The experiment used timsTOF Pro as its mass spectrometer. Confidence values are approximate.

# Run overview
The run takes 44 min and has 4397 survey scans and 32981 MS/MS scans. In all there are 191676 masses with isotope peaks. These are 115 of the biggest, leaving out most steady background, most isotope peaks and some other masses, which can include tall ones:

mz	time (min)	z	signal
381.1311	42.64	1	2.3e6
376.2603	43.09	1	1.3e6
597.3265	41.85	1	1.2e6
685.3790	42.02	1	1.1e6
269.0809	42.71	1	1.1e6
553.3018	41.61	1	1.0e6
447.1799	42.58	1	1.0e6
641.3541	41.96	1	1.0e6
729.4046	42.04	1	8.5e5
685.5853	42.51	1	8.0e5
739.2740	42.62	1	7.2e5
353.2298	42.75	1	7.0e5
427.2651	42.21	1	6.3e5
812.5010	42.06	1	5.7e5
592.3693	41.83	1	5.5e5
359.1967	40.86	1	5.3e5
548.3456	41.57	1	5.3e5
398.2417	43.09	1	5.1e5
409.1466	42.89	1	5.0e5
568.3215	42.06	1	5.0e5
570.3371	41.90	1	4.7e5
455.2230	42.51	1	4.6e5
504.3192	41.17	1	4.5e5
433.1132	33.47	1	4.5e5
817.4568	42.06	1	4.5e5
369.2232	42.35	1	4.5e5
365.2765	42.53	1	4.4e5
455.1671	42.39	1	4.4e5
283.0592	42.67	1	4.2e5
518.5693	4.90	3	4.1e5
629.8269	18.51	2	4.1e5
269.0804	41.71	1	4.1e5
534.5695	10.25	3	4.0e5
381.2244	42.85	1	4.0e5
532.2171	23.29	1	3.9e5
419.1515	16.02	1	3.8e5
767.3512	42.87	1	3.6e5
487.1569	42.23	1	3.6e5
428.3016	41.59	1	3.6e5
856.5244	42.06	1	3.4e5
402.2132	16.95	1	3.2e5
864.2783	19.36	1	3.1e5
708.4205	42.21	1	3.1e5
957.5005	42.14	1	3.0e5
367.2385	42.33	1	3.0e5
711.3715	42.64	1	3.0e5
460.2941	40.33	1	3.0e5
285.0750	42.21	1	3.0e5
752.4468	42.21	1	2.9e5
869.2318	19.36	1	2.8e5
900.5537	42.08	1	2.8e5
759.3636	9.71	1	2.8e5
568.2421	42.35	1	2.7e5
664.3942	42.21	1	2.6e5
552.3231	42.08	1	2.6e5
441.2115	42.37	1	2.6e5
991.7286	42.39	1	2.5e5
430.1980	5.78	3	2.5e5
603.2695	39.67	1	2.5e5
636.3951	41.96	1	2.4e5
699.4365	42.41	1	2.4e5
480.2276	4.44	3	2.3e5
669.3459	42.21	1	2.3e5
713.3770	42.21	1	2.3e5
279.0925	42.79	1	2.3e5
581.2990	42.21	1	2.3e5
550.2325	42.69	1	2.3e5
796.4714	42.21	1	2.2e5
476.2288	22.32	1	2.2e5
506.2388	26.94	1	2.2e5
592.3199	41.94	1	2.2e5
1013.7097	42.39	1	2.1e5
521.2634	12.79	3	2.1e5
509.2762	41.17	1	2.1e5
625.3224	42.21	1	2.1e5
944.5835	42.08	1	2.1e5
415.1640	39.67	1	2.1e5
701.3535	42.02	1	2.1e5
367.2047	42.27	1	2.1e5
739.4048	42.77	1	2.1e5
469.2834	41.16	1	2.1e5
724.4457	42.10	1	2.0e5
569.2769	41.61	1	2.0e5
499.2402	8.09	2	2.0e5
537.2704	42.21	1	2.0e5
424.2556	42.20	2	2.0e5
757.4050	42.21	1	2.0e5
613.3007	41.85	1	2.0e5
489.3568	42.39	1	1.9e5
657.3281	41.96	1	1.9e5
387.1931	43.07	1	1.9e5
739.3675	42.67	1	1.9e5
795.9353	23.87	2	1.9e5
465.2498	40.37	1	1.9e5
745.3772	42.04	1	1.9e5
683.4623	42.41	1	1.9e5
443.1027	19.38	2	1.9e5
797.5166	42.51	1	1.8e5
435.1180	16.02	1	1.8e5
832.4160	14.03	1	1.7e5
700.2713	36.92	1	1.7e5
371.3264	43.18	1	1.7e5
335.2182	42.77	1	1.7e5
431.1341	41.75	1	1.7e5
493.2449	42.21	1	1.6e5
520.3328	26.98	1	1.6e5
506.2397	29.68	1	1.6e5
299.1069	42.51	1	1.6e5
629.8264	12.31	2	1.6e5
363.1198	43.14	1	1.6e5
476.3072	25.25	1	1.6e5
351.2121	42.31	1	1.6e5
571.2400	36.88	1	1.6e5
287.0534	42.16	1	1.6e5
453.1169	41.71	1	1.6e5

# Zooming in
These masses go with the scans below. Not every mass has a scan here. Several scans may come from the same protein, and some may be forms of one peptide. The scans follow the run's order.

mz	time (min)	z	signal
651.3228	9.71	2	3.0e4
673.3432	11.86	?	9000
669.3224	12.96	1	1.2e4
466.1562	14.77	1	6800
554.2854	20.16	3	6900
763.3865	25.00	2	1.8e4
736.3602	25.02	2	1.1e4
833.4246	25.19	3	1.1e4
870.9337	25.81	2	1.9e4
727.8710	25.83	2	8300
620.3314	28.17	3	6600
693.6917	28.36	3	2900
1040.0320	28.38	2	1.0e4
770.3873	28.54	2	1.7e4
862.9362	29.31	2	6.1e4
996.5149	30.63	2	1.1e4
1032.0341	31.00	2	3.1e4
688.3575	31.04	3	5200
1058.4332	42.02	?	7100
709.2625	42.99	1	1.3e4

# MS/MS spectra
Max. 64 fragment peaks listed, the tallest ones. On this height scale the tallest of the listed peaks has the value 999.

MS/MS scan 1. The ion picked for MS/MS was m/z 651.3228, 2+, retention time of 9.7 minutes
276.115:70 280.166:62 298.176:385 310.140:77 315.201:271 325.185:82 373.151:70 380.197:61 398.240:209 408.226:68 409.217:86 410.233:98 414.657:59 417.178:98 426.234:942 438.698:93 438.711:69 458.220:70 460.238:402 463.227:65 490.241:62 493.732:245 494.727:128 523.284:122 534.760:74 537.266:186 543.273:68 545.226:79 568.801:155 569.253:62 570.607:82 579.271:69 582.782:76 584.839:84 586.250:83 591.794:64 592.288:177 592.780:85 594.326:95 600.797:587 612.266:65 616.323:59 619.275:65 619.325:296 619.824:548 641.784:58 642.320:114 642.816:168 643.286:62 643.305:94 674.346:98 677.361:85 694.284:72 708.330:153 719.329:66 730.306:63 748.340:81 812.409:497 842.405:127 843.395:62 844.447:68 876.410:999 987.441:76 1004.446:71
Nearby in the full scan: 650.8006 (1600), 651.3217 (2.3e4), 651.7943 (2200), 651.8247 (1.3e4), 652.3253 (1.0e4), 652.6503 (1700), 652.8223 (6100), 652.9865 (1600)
Candidates, best first:
* TPVQPATM[+15.9949]PSEK	99%
Ions assigned:
m/z 876.410: y8+
m/z 426.234: b4+
m/z 600.797: y11++
m/z 812.409: y8-CH4SO+
m/z 460.238: y4+
m/z 298.176: b3+
m/z 619.325: parent-CH4SO++
m/z 493.732: y9-H2O++
m/z 398.240: a4+
m/z 592.288: y11-NH3++
m/z 642.816: parent-NH3++
m/z 568.801: y11-CH4SO++
m/z 708.330: y6+
m/z 842.405: b8+
m/z 523.284: b5+
m/z 642.320: parent-H2O++
m/z 417.178: int PATM[+15.9949]
m/z 594.326: b6+
m/z 677.361: b7-H2O+
m/z 325.185: int PVQ
m/z 987.441: y9-NH3+
m/z 438.711: y8++
m/z 408.226: b4-H2O+
m/z 543.273: y10-H2O++
m/z 591.794: y11-H2O++
m/z 280.166: b3-H2O+

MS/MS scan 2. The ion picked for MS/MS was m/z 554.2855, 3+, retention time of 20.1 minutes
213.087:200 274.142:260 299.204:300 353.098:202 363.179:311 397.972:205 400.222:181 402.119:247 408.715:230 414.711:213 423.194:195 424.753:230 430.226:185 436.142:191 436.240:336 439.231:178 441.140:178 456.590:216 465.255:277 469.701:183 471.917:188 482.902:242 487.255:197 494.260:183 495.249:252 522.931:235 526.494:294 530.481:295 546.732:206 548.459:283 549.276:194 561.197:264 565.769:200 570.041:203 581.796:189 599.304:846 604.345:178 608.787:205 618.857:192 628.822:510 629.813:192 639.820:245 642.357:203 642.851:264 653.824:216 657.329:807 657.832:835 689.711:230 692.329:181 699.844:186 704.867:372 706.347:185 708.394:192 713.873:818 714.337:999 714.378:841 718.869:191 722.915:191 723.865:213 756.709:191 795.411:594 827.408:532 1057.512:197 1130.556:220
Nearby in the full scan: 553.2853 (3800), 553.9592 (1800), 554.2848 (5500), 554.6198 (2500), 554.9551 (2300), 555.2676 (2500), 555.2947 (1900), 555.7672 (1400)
Candidates, best first:
* AYIGKAETLDYTSTK	99%
Ions assigned:
m/z 714.337: y6+
m/z 599.304: y5+
m/z 714.378: y13++ 13C
m/z 657.832: y12++ 13C
m/z 713.873: y13++
m/z 657.329: y12++
m/z 795.411: y14++
m/z 827.408: y7+
m/z 628.822: y11++
m/z 704.867: y13-H2O++
m/z 436.240: y4+
m/z 465.255: b9-H2O++
m/z 408.715: b8-H2O++
m/z 1057.512: y9+
m/z 430.226: int KAET
m/z 604.345: b6+

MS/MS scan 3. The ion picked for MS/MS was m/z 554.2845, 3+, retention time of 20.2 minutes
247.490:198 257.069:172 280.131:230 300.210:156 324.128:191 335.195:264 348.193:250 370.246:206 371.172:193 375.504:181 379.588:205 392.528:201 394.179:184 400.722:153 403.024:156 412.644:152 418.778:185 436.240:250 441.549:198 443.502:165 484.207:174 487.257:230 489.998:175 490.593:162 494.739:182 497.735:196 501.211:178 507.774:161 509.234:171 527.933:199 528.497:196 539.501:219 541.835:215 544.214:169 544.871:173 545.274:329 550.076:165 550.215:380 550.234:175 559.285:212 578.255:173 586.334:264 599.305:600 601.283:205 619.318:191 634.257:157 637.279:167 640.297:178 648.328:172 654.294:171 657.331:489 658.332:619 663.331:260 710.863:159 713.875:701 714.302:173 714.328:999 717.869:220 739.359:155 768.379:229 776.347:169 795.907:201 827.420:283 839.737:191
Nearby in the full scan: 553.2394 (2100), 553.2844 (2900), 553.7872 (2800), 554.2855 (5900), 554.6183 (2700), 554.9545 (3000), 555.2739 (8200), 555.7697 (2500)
Same precursor as scan 2 and at about the same time. The peaks in common include scan 2's y4+, y5+, y6+, y7+, y12++ and y13++.
Candidates, best first:
* AYIGKAETLDYTSTK	99%
Ions assigned:
m/z 714.328: y6+
m/z 713.875: y13++
m/z 599.305: y5+
m/z 657.331: y12++
m/z 827.420: y7+
m/z 335.195: y3+
m/z 586.334: b6-H2O+
m/z 436.240: y4+
m/z 348.193: b3+
m/z 370.246: int IGKA
m/z 648.328: y12-H2O++

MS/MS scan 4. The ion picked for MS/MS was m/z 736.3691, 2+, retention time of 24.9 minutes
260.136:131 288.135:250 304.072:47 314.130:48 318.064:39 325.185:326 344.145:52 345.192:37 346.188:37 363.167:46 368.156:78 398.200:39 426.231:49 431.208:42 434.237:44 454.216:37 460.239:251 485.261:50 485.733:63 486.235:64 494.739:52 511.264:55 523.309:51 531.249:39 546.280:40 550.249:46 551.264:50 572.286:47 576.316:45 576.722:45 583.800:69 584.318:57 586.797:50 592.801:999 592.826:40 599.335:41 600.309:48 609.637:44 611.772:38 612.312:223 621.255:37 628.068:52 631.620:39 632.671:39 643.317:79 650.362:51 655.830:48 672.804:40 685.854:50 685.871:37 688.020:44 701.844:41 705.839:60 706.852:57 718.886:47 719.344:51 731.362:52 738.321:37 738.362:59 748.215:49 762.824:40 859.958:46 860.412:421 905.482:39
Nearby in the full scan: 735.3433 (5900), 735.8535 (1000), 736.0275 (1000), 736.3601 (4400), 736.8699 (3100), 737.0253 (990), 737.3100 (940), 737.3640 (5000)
Candidates, best first:
* WTPVQPATMPSEK	80%
* something unlisted	20%
Ions assigned:
m/z 592.801: y11++
m/z 860.412: y8+
m/z 325.185: int PVQ
m/z 460.239: y4+
m/z 288.135: b2+
m/z 612.312: b5+
m/z 260.136: a2+
m/z 643.317: y12++
m/z 583.800: y11-H2O++
m/z 486.235: y9-NH3++
m/z 485.733: y9-H2O++
m/z 584.318: a5+
m/z 494.739: y9++
m/z 426.231: int TPVQ
m/z 398.200: int QPAT

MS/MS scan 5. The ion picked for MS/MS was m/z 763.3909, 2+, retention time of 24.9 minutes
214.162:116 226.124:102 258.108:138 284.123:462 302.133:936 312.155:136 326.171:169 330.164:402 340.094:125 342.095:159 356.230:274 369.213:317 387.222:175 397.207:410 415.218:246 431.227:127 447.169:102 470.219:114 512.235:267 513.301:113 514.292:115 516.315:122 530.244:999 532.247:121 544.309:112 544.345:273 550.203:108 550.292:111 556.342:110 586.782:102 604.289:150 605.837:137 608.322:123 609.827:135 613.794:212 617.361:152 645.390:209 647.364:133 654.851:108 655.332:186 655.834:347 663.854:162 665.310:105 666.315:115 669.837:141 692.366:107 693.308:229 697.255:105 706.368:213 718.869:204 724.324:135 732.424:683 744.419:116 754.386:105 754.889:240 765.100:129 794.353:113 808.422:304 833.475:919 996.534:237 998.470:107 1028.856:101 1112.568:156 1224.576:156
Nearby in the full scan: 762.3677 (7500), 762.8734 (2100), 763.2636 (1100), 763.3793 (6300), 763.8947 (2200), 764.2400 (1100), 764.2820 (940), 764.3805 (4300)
Candidates, best first:
* AETLDYTSTKGGIVA	99%
Ions assigned:
m/z 530.244: b5+
m/z 302.133: b3+
m/z 833.475: y9+
m/z 732.424: y8+
m/z 284.123: b3-H2O+
m/z 397.207: b4-H2O+
m/z 330.164: int TLD
m/z 356.230: int KGGI
m/z 544.345: y6+
m/z 512.235: b5-H2O+
m/z 415.218: b4+
m/z 996.534: y10+
m/z 693.308: b6+
m/z 645.390: y7+
m/z 718.869: b14++
m/z 387.222: a4+
m/z 1224.576: b12+
m/z 312.155: int TLD-H2O
m/z 794.353: b7+
m/z 665.310: a6+
m/z 754.386: parent-H2O++

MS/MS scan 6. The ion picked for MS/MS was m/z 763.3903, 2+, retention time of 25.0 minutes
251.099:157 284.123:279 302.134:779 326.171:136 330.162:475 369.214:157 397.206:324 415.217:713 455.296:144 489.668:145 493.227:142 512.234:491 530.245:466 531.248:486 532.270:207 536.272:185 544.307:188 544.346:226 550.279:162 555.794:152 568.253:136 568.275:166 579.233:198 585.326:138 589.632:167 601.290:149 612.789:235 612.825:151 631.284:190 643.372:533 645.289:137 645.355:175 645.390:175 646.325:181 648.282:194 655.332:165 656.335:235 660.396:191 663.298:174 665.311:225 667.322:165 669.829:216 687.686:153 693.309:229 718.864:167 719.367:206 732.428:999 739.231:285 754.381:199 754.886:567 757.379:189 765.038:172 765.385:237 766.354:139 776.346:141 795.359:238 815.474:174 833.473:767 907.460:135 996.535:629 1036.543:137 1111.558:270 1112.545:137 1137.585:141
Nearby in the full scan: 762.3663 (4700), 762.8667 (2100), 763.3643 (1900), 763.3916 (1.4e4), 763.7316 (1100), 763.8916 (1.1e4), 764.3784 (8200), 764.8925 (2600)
Same precursor as scan 5 and at about the same time. Recurring here: that scan's b5+, b6+, b14++, y6+, y7+, y8+, y9+ and y10+.
Candidates, best first:
* AETLDYTSTKGGIVA	99%
Ions assigned:
m/z 732.428: y8+
m/z 302.134: b3+
m/z 833.473: y9+
m/z 415.217: b4+
m/z 996.535: y10+
m/z 512.234: b5-H2O+
m/z 330.162: int TLD
m/z 530.245: b5+
m/z 397.206: b4-H2O+
m/z 284.123: b3-H2O+
m/z 1111.558: y11+
m/z 612.789: b12++
m/z 693.309: b6+
m/z 544.346: y6+
m/z 665.311: a6+
m/z 719.367: b14++ 13C
m/z 754.381: parent-H2O++
m/z 645.390: y7+
m/z 718.864: b14++
m/z 612.825: y12++
m/z 493.227: int TLDY
m/z 776.346: b7-H2O+

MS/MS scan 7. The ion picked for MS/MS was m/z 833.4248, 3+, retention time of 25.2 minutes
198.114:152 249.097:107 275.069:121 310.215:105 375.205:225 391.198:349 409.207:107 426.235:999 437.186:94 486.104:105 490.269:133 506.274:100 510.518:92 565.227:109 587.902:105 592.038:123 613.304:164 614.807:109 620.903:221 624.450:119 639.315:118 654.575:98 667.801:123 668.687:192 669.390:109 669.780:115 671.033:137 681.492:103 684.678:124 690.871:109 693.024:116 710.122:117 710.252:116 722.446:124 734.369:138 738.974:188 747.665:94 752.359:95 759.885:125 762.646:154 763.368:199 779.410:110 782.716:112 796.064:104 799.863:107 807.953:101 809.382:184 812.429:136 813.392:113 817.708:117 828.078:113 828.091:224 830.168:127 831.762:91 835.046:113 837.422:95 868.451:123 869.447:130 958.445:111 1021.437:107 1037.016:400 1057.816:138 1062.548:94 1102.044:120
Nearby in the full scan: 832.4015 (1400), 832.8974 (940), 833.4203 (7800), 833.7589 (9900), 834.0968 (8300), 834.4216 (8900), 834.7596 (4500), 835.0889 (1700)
Candidates, best first:
* TPVQPATMPSEKIQNLGSEVPM[+15.9949]K	60%
* something unlisted	40%
Ions assigned:
m/z 426.235: b4+
m/z 1037.016: y19++
m/z 391.198: y3+
m/z 763.368: y7+
m/z 809.382: b8-NH3+
m/z 734.369: y20+++
m/z 490.269: y4+
m/z 868.451: b16++
m/z 779.410: y14-H2O++
m/z 690.871: b13++
m/z 409.207: b4-NH3+

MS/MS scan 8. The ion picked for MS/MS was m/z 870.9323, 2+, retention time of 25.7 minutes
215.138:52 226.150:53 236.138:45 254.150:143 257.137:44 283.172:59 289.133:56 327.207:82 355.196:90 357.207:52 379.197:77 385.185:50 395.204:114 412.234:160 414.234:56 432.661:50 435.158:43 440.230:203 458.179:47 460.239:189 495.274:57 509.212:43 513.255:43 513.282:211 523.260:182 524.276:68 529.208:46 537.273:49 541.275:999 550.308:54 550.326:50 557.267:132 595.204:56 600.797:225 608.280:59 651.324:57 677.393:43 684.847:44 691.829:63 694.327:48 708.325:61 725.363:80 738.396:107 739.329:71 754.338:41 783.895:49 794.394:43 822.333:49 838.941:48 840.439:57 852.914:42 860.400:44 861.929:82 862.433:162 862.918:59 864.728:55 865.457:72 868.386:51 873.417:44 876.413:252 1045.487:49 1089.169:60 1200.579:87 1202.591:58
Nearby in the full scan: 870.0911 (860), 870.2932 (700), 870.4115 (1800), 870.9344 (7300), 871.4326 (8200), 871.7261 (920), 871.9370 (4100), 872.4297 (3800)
Relative to scan 1, this peptide measures about 439.22 Da heavier. Shared peaks include scan 1's y4+, y6+, y8+ and y11++. Moved by the same mass: scan 1's b4+ to 865.457 (b8+ here).
Candidates, best first:
* GPVWTPVQPATM[+15.9949]PSEK	90%
Ions assigned:
m/z 541.275: b5+
m/z 876.413: y8+
m/z 600.797: y11++
m/z 513.282: a5+
m/z 440.230: b4+
m/z 460.239: y4+
m/z 523.260: b5-H2O+
m/z 862.433: parent-H2O++ 13C
m/z 412.234: a4+
m/z 254.150: b3+
m/z 1200.579: y11+
m/z 861.929: parent-H2O++
m/z 865.457: b8+
m/z 708.325: y6+
m/z 651.324: y12++
m/z 385.185: int WTP
m/z 838.941: parent-CH4SO++
m/z 236.138: b3-H2O+

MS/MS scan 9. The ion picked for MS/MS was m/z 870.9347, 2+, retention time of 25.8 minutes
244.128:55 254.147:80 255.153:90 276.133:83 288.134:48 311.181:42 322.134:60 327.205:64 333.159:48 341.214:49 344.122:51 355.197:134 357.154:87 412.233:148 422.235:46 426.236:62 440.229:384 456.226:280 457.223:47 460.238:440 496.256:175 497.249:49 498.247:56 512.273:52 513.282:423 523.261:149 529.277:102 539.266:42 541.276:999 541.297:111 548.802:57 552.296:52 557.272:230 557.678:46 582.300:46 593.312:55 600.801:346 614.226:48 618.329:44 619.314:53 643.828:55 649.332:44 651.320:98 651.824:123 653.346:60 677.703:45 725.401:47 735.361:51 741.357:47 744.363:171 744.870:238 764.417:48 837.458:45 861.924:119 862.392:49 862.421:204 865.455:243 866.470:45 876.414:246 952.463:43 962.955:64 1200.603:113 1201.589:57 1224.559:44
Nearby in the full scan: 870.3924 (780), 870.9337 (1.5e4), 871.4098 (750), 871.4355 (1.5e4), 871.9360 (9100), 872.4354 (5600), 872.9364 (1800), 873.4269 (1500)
The same precursor as scan 8 and at about the same time. Shared peaks include scan 8's b4+, b5+, b8+, y4+, y8+, y11+, y11++ and y12++.
Candidates, best first:
* GPVWTPVQPATM[+15.9949]PSEK	90%
Ions assigned:
m/z 541.276: b5+
m/z 460.238: y4+
m/z 513.282: a5+
m/z 440.229: b4+
m/z 600.801: y11++
m/z 876.414: y8+
m/z 865.455: b8+
m/z 744.870: y13++ 13C
m/z 862.421: parent-NH3++
m/z 744.363: y13++
m/z 523.261: b5-H2O+
m/z 412.233: a4+
m/z 651.824: y12++ 13C
m/z 861.924: parent-H2O++
m/z 1200.603: y11+
m/z 651.320: y12++
m/z 254.147: b3+
m/z 426.236: int TPVQ
m/z 735.361: y13-H2O++
m/z 288.134: int WT
m/z 837.458: a8+

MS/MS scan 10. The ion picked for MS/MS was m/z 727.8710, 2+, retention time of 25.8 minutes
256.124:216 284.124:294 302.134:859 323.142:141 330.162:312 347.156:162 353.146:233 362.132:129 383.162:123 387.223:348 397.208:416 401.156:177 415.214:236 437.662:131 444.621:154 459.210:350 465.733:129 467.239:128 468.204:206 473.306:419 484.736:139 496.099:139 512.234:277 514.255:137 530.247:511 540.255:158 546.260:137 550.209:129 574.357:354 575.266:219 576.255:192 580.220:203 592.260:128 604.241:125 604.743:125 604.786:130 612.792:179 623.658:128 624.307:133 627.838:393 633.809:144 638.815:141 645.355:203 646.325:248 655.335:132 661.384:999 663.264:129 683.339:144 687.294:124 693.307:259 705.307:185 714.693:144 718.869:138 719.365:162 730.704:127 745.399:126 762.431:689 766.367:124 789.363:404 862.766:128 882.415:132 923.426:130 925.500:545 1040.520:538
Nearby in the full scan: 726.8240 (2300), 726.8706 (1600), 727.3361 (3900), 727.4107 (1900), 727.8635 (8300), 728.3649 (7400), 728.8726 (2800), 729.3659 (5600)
Compared with scan 6, this peptide measures about 71.04 Da lighter. Recurring here: that scan's b3+, b4+, b5+, b6+ and b12++. Moved by the same mass: that scan's y6+ to 473.306 (y5+ here), y7+ to 574.357 (y6+ here), y8+ to 661.384 (y7+ here), y9+ to 762.431 (y8+ here), y10+ to 925.500 (y9+ here).
Candidates, best first:
* AETLDYTSTKGGIV	99%
Ions assigned:
m/z 661.384: y7+
m/z 302.134: b3+
m/z 762.431: y8+
m/z 925.500: y9+
m/z 1040.520: y10+
m/z 530.247: b5+
m/z 473.306: y5+
m/z 397.208: b4-H2O+
m/z 627.838: y12++
m/z 574.357: y6+
m/z 459.210: int ETLD
m/z 387.223: a4+
m/z 330.162: int TLD
m/z 284.124: b3-H2O+
m/z 512.234: b5-H2O+
m/z 693.307: b6+
m/z 415.214: b4+
m/z 575.266: b11-H2O++
m/z 612.792: b12++
m/z 719.365: parent-NH3++
m/z 683.339: y13-H2O++
m/z 718.869: parent-H2O++
m/z 745.399: y8-NH3+

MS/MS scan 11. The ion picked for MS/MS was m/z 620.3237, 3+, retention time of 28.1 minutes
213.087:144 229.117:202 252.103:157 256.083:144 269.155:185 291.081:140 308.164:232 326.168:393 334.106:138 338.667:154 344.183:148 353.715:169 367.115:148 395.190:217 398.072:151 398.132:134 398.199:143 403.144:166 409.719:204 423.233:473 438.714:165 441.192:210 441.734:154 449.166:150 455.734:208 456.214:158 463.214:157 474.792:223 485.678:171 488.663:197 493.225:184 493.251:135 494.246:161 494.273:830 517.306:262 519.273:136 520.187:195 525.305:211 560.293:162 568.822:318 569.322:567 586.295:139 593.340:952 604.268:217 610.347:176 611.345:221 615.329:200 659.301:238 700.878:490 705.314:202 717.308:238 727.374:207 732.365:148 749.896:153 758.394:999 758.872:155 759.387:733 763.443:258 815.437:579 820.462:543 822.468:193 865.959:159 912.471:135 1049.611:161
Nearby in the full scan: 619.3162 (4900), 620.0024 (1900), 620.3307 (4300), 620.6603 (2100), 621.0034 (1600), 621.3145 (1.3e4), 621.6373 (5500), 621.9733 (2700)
Candidates, best first:
* ETLDYTSTKGGIVAFTR	99%
Ions assigned:
m/z 758.394: y14++
m/z 593.340: y5+
m/z 494.273: y4+
m/z 820.462: y8+
m/z 700.878: y13++
m/z 423.233: y3+
m/z 326.168: b3-H2O+
m/z 568.822: y11++
m/z 763.443: y7+
m/z 474.792: y9++
m/z 604.268: b5-H2O+
m/z 525.305: y10++
m/z 441.192: b4-H2O+
m/z 229.117: int LD
m/z 705.314: b6-H2O+
m/z 493.225: int TLDY
m/z 610.347: y12-H2O++
m/z 353.715: y6++
m/z 1049.611: y10+
m/z 344.183: b3+
m/z 213.087: b2-H2O+

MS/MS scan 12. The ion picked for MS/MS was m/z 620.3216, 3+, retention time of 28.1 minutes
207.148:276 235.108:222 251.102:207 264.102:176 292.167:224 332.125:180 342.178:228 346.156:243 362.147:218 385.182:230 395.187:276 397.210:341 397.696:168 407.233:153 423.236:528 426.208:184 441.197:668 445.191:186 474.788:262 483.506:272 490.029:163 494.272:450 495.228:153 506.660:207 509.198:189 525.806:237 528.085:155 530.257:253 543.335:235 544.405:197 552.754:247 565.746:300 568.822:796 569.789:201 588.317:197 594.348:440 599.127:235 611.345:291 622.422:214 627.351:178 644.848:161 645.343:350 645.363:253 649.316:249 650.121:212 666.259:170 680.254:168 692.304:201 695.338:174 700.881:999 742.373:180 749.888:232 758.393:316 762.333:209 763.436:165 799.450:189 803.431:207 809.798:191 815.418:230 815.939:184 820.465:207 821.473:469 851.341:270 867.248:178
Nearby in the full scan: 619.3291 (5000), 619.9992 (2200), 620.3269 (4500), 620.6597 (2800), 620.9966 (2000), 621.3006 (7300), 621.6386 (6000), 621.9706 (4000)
The same precursor as scan 11 and at about the same time. Recurring here: that scan's y3+, y4+, y7+, y8+, y9++, y11++, y13++ and y14++.
Candidates, best first:
* ETLDYTSTKGGIVAFTR	99%
Ions assigned:
m/z 700.881: y13++
m/z 568.822: y11++
m/z 441.197: b4-H2O+
m/z 423.236: y3+
m/z 494.272: y4+
m/z 758.393: y14++
m/z 474.788: y9++
m/z 749.888: y14-NH3++
m/z 803.431: y8-NH3+
m/z 820.465: y8+
m/z 763.436: y7+

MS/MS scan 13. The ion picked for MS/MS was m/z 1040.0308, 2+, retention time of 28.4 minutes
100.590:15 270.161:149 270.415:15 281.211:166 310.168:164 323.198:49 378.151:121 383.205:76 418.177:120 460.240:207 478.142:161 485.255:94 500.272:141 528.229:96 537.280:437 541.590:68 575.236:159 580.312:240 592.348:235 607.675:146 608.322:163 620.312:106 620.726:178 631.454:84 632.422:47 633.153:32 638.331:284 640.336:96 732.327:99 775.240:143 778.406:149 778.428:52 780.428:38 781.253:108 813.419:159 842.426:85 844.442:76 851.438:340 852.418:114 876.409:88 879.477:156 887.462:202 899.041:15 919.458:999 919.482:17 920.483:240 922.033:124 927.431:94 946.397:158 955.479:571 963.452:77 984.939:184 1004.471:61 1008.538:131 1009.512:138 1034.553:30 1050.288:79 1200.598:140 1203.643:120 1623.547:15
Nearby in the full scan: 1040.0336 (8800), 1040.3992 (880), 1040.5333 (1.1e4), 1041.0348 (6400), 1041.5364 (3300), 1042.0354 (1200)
Compared with scan 9, this peptide measures about 338.19 Da heavier. The peaks in common include that scan's y4+, y8+ and y11+. Moved by the same mass: scan 9's b3+ to 592.348 (b7+ here), b4+ to 778.428 (b8+ here), b5+ to 879.477 (b9+ here), b8+ to 1203.643 (b12+ here).
Candidates, best first:
* AVAPGPVWTPVQPATM[+15.9949]PSEK	90%
Ions assigned:
m/z 919.458: y17++
m/z 537.280: int PGPVW
m/z 638.331: int PGPVWT
m/z 592.348: b7+
m/z 460.240: y4+
m/z 887.462: y17-CH4SO++
m/z 879.477: b9+
m/z 1200.598: y11+
m/z 1203.643: b12+
m/z 876.409: y8+
m/z 842.426: y15++
m/z 383.205: int PVW
m/z 1004.471: y9+
m/z 778.428: b8+

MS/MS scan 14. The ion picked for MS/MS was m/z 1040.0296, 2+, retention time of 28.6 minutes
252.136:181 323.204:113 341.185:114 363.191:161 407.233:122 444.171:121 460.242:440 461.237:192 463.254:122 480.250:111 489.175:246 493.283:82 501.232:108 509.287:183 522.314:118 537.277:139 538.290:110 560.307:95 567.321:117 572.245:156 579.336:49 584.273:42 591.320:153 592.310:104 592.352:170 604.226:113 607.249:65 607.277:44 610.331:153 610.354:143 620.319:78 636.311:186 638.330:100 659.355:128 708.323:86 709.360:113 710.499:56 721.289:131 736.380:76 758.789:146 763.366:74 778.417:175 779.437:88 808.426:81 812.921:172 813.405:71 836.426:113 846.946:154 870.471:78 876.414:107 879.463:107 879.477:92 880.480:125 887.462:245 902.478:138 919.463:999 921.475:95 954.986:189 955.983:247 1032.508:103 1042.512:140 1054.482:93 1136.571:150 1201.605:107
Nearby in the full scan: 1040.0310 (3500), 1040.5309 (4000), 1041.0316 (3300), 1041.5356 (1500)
Same precursor as scan 13 and at about the same time. Recurring here: that scan's b7+, b8+, b9+, y4+, y8+ and y17++.
Candidates, best first:
* AVAPGPVWTPVQPATM[+15.9949]PSEK	99%
Ions assigned:
m/z 919.463: y17++
m/z 460.242: y4+
m/z 887.462: y17-CH4SO++
m/z 954.986: y18++
m/z 252.136: int PGP
m/z 778.417: b8+
m/z 592.352: b7+
m/z 363.191: y3+
m/z 876.414: y8+
m/z 638.330: int PGPVWT
m/z 879.477: b9+
m/z 708.323: y6+
m/z 493.283: b6+
m/z 607.277: y5+

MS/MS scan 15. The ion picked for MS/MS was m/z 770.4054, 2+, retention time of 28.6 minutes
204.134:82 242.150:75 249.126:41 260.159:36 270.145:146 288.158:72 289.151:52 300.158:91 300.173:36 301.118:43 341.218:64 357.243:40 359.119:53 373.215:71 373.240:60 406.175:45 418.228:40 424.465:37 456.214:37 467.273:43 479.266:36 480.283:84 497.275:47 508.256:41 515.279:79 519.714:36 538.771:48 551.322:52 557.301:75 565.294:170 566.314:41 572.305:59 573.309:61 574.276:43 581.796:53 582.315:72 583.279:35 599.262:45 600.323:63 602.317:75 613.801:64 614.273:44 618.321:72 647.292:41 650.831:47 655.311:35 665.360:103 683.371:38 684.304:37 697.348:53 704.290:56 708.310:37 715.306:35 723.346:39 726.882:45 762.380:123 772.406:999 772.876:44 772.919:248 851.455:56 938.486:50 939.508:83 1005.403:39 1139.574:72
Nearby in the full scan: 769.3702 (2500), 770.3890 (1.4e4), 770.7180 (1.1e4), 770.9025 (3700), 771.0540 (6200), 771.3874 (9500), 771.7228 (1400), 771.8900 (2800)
Candidates, best first:
* SSIINSSSVNAYIGK	99%
Ions assigned:
m/z 270.145: b3-H2O+
m/z 665.360: y6+
m/z 480.283: y4+
m/z 204.134: y2+
m/z 515.279: b5+
m/z 602.317: b6+
m/z 288.158: b3+
m/z 618.321: y12-NH3++
m/z 1139.574: y11+
m/z 341.218: int IIN
m/z 851.455: y8+
m/z 551.322: y5+
m/z 938.486: y9+
m/z 497.275: b5-H2O+
m/z 726.882: y14++
m/z 683.371: y13++
m/z 260.159: a3+

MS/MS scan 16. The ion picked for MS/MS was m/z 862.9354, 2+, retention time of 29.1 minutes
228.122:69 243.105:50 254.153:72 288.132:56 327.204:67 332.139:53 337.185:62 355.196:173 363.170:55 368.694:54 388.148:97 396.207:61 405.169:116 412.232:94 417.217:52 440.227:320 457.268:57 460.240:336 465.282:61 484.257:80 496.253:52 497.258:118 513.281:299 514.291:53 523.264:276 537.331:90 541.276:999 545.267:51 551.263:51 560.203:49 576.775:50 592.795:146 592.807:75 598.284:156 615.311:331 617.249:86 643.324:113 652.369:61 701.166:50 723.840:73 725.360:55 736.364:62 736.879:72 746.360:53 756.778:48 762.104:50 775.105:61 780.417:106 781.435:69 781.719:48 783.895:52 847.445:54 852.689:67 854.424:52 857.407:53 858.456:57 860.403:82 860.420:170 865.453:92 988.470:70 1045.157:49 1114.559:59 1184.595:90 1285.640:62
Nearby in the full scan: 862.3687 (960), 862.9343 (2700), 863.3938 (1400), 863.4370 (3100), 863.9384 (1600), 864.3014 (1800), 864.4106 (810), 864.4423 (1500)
Against scan 8, the neutral mass is about 15.99 Da lighter. Recurring here: scan 8's b3+, b4+, b5+, b8+ and y4+. Moved by the same mass, divided by the ion's charge: scan 8's y8+ to 860.420, y11+ to 1184.595, y11++ to 592.807, y12++ to 643.324.
Candidates, best first:
* GPVWTPVQPATMPSEK	90%
Ions assigned:
m/z 541.276: b5+
m/z 460.240: y4+
m/z 440.227: b4+
m/z 513.281: a5+
m/z 523.264: b5-H2O+
m/z 860.420: y8+
m/z 643.324: y12++
m/z 412.232: a4+
m/z 865.453: b8+
m/z 1184.595: y11+
m/z 484.257: int PVWT
m/z 592.807: y11++
m/z 254.153: b3+
m/z 988.470: y9+
m/z 736.364: y13++
m/z 1285.640: y12+
m/z 288.132: int WT
m/z 847.445: b8-H2O+
m/z 854.424: parent-NH3++

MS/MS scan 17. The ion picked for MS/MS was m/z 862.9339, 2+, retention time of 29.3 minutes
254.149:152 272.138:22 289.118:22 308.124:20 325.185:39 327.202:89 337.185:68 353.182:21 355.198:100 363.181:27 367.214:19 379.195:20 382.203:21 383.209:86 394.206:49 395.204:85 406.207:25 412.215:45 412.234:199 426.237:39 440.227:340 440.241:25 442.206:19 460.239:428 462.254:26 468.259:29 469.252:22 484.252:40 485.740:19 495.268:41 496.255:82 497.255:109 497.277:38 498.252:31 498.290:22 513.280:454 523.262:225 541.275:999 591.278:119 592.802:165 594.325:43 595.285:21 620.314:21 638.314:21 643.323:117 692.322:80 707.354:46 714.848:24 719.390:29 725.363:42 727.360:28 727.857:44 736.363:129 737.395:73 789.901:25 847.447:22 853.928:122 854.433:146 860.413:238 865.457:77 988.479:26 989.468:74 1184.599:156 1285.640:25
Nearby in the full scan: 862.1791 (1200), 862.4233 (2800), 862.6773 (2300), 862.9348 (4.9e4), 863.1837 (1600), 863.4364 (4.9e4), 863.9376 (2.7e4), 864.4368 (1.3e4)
The same precursor as scan 16 and at about the same time. Recurring here: scan 16's y4+, y8+, y9+, y11+, y11++, y12+, y12++ and y13++.
Candidates, best first:
* GPVWTPVQPATMPSEK	99%
Ions assigned:
m/z 541.275: b5+
m/z 513.280: a5+
m/z 460.239: y4+
m/z 440.227: b4+
m/z 860.413: y8+
m/z 523.262: b5-H2O+
m/z 412.234: a4+
m/z 592.802: y11++
m/z 1184.599: y11+
m/z 254.149: b3+
m/z 854.433: parent-H2O++ 13C
m/z 736.363: y13++
m/z 853.928: parent-H2O++
m/z 591.278: y5+
m/z 643.323: y12++
m/z 383.209: int PVW
m/z 692.322: y6+
m/z 865.457: b8+
m/z 737.395: b7+
m/z 727.857: y13-NH3++
m/z 594.325: int PVQPAT
m/z 484.252: int PVWT
m/z 325.185: int PVQ
m/z 719.390: b7-H2O+
m/z 727.360: y13-H2O++
m/z 988.479: y9+
m/z 1285.640: y12+
m/z 847.447: b8-H2O+
m/z 620.314: b6-H2O+
m/z 485.740: y9-H2O++

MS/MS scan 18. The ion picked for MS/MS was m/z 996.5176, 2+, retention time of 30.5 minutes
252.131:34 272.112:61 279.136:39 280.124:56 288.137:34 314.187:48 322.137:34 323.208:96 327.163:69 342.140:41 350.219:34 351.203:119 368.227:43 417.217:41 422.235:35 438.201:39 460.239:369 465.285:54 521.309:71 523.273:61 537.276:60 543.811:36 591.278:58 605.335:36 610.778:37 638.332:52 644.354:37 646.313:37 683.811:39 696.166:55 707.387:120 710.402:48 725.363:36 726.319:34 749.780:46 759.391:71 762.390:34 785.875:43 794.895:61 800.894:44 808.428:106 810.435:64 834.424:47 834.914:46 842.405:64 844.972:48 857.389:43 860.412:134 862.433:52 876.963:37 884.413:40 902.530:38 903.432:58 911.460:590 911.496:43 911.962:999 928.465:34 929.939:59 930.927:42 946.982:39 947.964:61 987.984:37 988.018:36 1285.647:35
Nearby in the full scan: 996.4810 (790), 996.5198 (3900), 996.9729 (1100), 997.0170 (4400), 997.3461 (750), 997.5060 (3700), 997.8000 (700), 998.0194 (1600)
Compared with scan 16, the neutral mass is about 267.16 Da heavier. Recurring here: that scan's y4+, y8+ and y12+. Shifted by that mass: scan 16's b3+ to 521.309 (b6+ here), b4+ to 707.387 (b7+ here), b5+ to 808.428 (b8+ here).
Candidates, best first:
* VAPGPVWTPVQPATMPSEK	99%
Ions assigned:
m/z 911.962: y17++ 13C
m/z 911.460: y17++
m/z 460.239: y4+
m/z 860.412: y8+
m/z 707.387: b7+
m/z 351.203: int PGPV
m/z 808.428: b8+
m/z 521.309: b6+
m/z 842.405: y8-H2O+
m/z 591.278: y5+
m/z 638.332: int PGPVWT
m/z 834.424: y15++
m/z 946.982: y18++
m/z 988.018: parent-NH3++
m/z 1285.647: y12+
m/z 422.235: b5+
m/z 252.131: int PGP

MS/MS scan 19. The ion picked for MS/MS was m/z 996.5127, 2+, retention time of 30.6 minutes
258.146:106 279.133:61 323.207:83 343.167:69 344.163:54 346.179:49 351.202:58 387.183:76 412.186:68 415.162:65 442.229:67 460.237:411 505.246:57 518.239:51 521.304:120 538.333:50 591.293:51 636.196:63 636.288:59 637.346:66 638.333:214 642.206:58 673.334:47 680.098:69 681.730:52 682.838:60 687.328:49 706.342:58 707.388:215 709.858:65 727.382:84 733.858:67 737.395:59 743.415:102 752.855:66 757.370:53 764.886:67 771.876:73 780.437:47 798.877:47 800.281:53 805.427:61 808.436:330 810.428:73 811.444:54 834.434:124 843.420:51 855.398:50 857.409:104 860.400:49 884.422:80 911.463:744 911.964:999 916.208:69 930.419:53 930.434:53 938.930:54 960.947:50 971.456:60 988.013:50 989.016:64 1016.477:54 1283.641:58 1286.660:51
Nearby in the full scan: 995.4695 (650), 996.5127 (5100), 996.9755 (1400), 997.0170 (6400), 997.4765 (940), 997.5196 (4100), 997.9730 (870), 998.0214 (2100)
The same precursor as scan 18 and at about the same time. The peaks in common include that scan's b6+, b7+, b8+, y4+, y15++ and y17++.
Candidates, best first:
* VAPGPVWTPVQPATMPSEK	90%
Ions assigned:
m/z 911.964: y17++ 13C
m/z 911.463: y17++
m/z 460.237: y4+
m/z 808.436: b8+
m/z 707.388: b7+
m/z 638.333: int PGPVWT
m/z 834.434: y15++
m/z 521.304: b6+
m/z 258.146: y2-H2O+
m/z 442.229: y4-H2O+
m/z 971.456: y9-NH3+
m/z 351.202: int PGPV
m/z 988.013: parent-NH3++
m/z 780.437: a8+

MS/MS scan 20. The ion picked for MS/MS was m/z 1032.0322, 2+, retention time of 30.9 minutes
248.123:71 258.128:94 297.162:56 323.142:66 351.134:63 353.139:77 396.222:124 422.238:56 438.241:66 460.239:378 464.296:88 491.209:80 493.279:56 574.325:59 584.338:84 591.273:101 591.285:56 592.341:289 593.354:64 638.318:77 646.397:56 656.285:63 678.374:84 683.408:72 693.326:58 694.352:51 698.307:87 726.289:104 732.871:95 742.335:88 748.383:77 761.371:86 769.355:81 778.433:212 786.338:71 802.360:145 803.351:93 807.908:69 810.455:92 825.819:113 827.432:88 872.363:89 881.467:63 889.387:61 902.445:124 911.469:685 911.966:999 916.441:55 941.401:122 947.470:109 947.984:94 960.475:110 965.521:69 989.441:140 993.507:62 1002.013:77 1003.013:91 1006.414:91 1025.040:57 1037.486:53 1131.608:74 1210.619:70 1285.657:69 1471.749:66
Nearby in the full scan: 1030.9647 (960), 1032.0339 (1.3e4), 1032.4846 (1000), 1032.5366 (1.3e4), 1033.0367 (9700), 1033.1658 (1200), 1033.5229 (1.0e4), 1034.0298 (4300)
Relative to scan 14, the neutral mass is about 15.99 Da lighter. Recurring here: scan 14's b6+, b7+, b8+ and y4+. Moved by the same mass, divided by the ion's charge: that scan's y5+ to 591.285, y17++ to 911.469.
Candidates, best first:
* AVAPGPVWTPVQPATMPSEK	90%
Ions assigned:
m/z 911.966: y17++ 13C
m/z 911.469: y17++
m/z 460.239: y4+
m/z 592.341: b7+
m/z 778.433: b8+
m/z 396.222: b5+
m/z 902.445: y17-H2O++
m/z 1285.657: y12+
m/z 1471.749: y13+
m/z 574.325: b7-H2O+
m/z 493.279: b6+
m/z 591.285: y5+

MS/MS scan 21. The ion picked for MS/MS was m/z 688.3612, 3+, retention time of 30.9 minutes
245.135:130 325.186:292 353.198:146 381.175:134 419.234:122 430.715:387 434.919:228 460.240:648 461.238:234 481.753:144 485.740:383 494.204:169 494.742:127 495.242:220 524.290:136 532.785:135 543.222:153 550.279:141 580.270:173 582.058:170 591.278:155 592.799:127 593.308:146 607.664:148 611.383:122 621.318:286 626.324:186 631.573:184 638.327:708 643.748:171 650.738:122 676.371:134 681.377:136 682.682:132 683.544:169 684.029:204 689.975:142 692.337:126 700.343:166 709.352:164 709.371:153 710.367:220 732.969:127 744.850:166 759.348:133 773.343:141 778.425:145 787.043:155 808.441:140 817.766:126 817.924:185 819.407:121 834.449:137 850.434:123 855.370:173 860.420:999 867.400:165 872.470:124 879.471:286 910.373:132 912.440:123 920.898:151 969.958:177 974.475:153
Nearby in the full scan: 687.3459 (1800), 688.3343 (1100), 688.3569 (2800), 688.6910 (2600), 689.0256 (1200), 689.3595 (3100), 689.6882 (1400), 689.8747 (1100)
The same neutral mass as scan 20, in a different charge state and at about the same time. The peaks in common include that scan's b8+, y4+ and y5+.
Candidates, best first:
* AVAPGPVWTPVQPATMPSEK	90%
Ions assigned:
m/z 860.420: y8+
m/z 638.327: int PGPVWT
m/z 460.240: y4+
m/z 430.715: y8++
m/z 485.740: y9-H2O++
m/z 325.186: int PVQ
m/z 879.471: b9+
m/z 591.278: y5+
m/z 778.425: b8+
m/z 682.682: parent-NH3+++
m/z 494.742: y9++
m/z 592.799: y11++
m/z 692.337: y6+

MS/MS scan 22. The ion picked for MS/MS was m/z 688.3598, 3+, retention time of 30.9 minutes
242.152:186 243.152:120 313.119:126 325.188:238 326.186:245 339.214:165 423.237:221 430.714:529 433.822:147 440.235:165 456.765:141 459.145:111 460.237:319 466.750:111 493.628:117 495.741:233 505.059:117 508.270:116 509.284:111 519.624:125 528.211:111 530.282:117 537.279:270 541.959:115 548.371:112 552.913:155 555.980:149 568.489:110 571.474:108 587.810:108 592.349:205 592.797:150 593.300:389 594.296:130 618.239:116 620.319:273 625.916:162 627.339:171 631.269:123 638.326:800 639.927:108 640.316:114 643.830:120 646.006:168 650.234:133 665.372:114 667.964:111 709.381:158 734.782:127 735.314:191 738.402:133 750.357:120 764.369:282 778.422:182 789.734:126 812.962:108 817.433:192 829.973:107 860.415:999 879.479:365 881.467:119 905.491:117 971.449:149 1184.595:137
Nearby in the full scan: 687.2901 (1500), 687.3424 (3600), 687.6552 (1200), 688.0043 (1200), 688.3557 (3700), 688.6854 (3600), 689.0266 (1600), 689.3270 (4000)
The same precursor as scan 21 and at about the same time. Shared peaks include scan 21's b8+, b9+, y4+, y8+, y8++ and y11++.
Candidates, best first:
* AVAPGPVWTPVQPATMPSEK	90%
Ions assigned:
m/z 860.415: y8+
m/z 638.326: int PGPVWT
m/z 430.714: y8++
m/z 879.479: b9+
m/z 460.237: y4+
m/z 537.279: int PGPVW
m/z 325.188: int PVQ
m/z 592.349: b7+
m/z 242.152: b3+
m/z 778.422: b8+
m/z 592.797: y11++
m/z 971.449: y9-NH3+
m/z 1184.595: y11+

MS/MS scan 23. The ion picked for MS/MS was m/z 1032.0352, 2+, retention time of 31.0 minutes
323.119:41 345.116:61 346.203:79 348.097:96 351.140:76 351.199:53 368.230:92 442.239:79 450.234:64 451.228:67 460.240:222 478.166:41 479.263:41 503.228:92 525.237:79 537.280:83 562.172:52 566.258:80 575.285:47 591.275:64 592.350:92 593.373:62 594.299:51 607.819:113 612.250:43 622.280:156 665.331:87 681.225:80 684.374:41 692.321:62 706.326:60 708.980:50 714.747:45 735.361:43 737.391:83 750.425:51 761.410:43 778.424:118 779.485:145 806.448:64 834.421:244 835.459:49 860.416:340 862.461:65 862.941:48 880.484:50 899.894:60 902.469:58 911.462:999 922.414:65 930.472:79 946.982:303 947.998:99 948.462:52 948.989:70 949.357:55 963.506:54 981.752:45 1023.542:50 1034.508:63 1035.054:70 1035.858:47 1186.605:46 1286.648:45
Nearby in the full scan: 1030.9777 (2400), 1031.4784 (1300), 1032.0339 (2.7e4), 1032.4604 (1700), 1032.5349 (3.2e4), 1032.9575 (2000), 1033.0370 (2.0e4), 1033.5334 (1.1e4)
Same neutral mass as scan 22, in a different charge state and at about the same time. Shared peaks include scan 22's b7+, b8+, y4+ and y8+.
Candidates, best first:
* AVAPGPVWTPVQPATMPSEK	99%
Ions assigned:
m/z 911.462: y17++
m/z 860.416: y8+
m/z 946.982: y18++
m/z 834.421: y15++
m/z 460.240: y4+
m/z 778.424: b8+
m/z 592.350: b7+
m/z 537.280: int PGPVW
m/z 591.275: y5+
m/z 692.321: y6+
m/z 902.469: y17-H2O++
m/z 750.425: a8+
m/z 862.941: y16++
m/z 1186.605: b12-NH3+

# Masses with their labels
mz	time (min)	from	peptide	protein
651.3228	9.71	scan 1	TPVQPATM[+15.9949]PSEK	NADPH-dependent aldehyde reductase 1, chloroplastic-like (A0A1S2YP40)
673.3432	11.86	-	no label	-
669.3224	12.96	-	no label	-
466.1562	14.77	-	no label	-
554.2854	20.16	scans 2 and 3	AYIGKAETLDYTSTK	NADPH-dependent aldehyde reductase 1, chloroplastic-like (A0A1S2YP40)
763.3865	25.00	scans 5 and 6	AETLDYTSTKGGIVA	NADPH-dependent aldehyde reductase 1, chloroplastic-like (A0A1S2YP40)
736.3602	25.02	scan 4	WTPVQPATMPSEK (uncertain)	NADPH-dependent aldehyde reductase 1, chloroplastic-like (A0A1S2YP40), if the peptide is right
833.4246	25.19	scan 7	TPVQPATMPSEKIQNLGSEVPM[+15.9949]K (uncertain)	NADPH-dependent aldehyde reductase 1, chloroplastic-like (A0A1S2YP40), if the peptide is right
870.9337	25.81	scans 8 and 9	GPVWTPVQPATM[+15.9949]PSEK	NADPH-dependent aldehyde reductase 1, chloroplastic-like (A0A1S2YP40)
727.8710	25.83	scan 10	AETLDYTSTKGGIV	NADPH-dependent aldehyde reductase 1, chloroplastic-like (A0A1S2YP40)
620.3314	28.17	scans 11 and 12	ETLDYTSTKGGIVAFTR	NADPH-dependent aldehyde reductase 1, chloroplastic-like (A0A1S2YP40)
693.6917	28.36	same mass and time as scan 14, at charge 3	AVAPGPVWTPVQPATM[+15.9949]PSEK	NADPH-dependent aldehyde reductase 1, chloroplastic-like (A0A1S2YP40)
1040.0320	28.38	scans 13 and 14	AVAPGPVWTPVQPATM[+15.9949]PSEK	NADPH-dependent aldehyde reductase 1, chloroplastic-like (A0A1S2YP40)
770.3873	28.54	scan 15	SSIINSSSVNAYIGK	NADPH-dependent aldehyde reductase 1, chloroplastic-like (A0A1S2YP40)
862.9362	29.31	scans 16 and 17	GPVWTPVQPATMPSEK	NADPH-dependent aldehyde reductase 1, chloroplastic-like (A0A1S2YP40)
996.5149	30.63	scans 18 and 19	VAPGPVWTPVQPATMPSEK	NADPH-dependent aldehyde reductase 1, chloroplastic-like (A0A1S2YP40)
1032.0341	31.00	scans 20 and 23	AVAPGPVWTPVQPATMPSEK	NADPH-dependent aldehyde reductase 1, chloroplastic-like (A0A1S2YP40)
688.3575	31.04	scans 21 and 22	AVAPGPVWTPVQPATMPSEK	NADPH-dependent aldehyde reductase 1, chloroplastic-like (A0A1S2YP40)
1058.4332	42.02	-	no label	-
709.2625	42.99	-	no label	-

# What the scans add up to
- Scans 1, 2, 3, 5, 6, 8, 9, 10, 11, 12, 13, 14, 15, 16, 17, 18, 19, 20, 21, 22 and 23: 9 peptides of NADPH-dependent aldehyde reductase 1, chloroplastic-like (LOC101505375, A0A1S2YP40). These scans cover residues 177-209 and 224-243 of its 293 residues. Scans 4 and 7 may belong here too.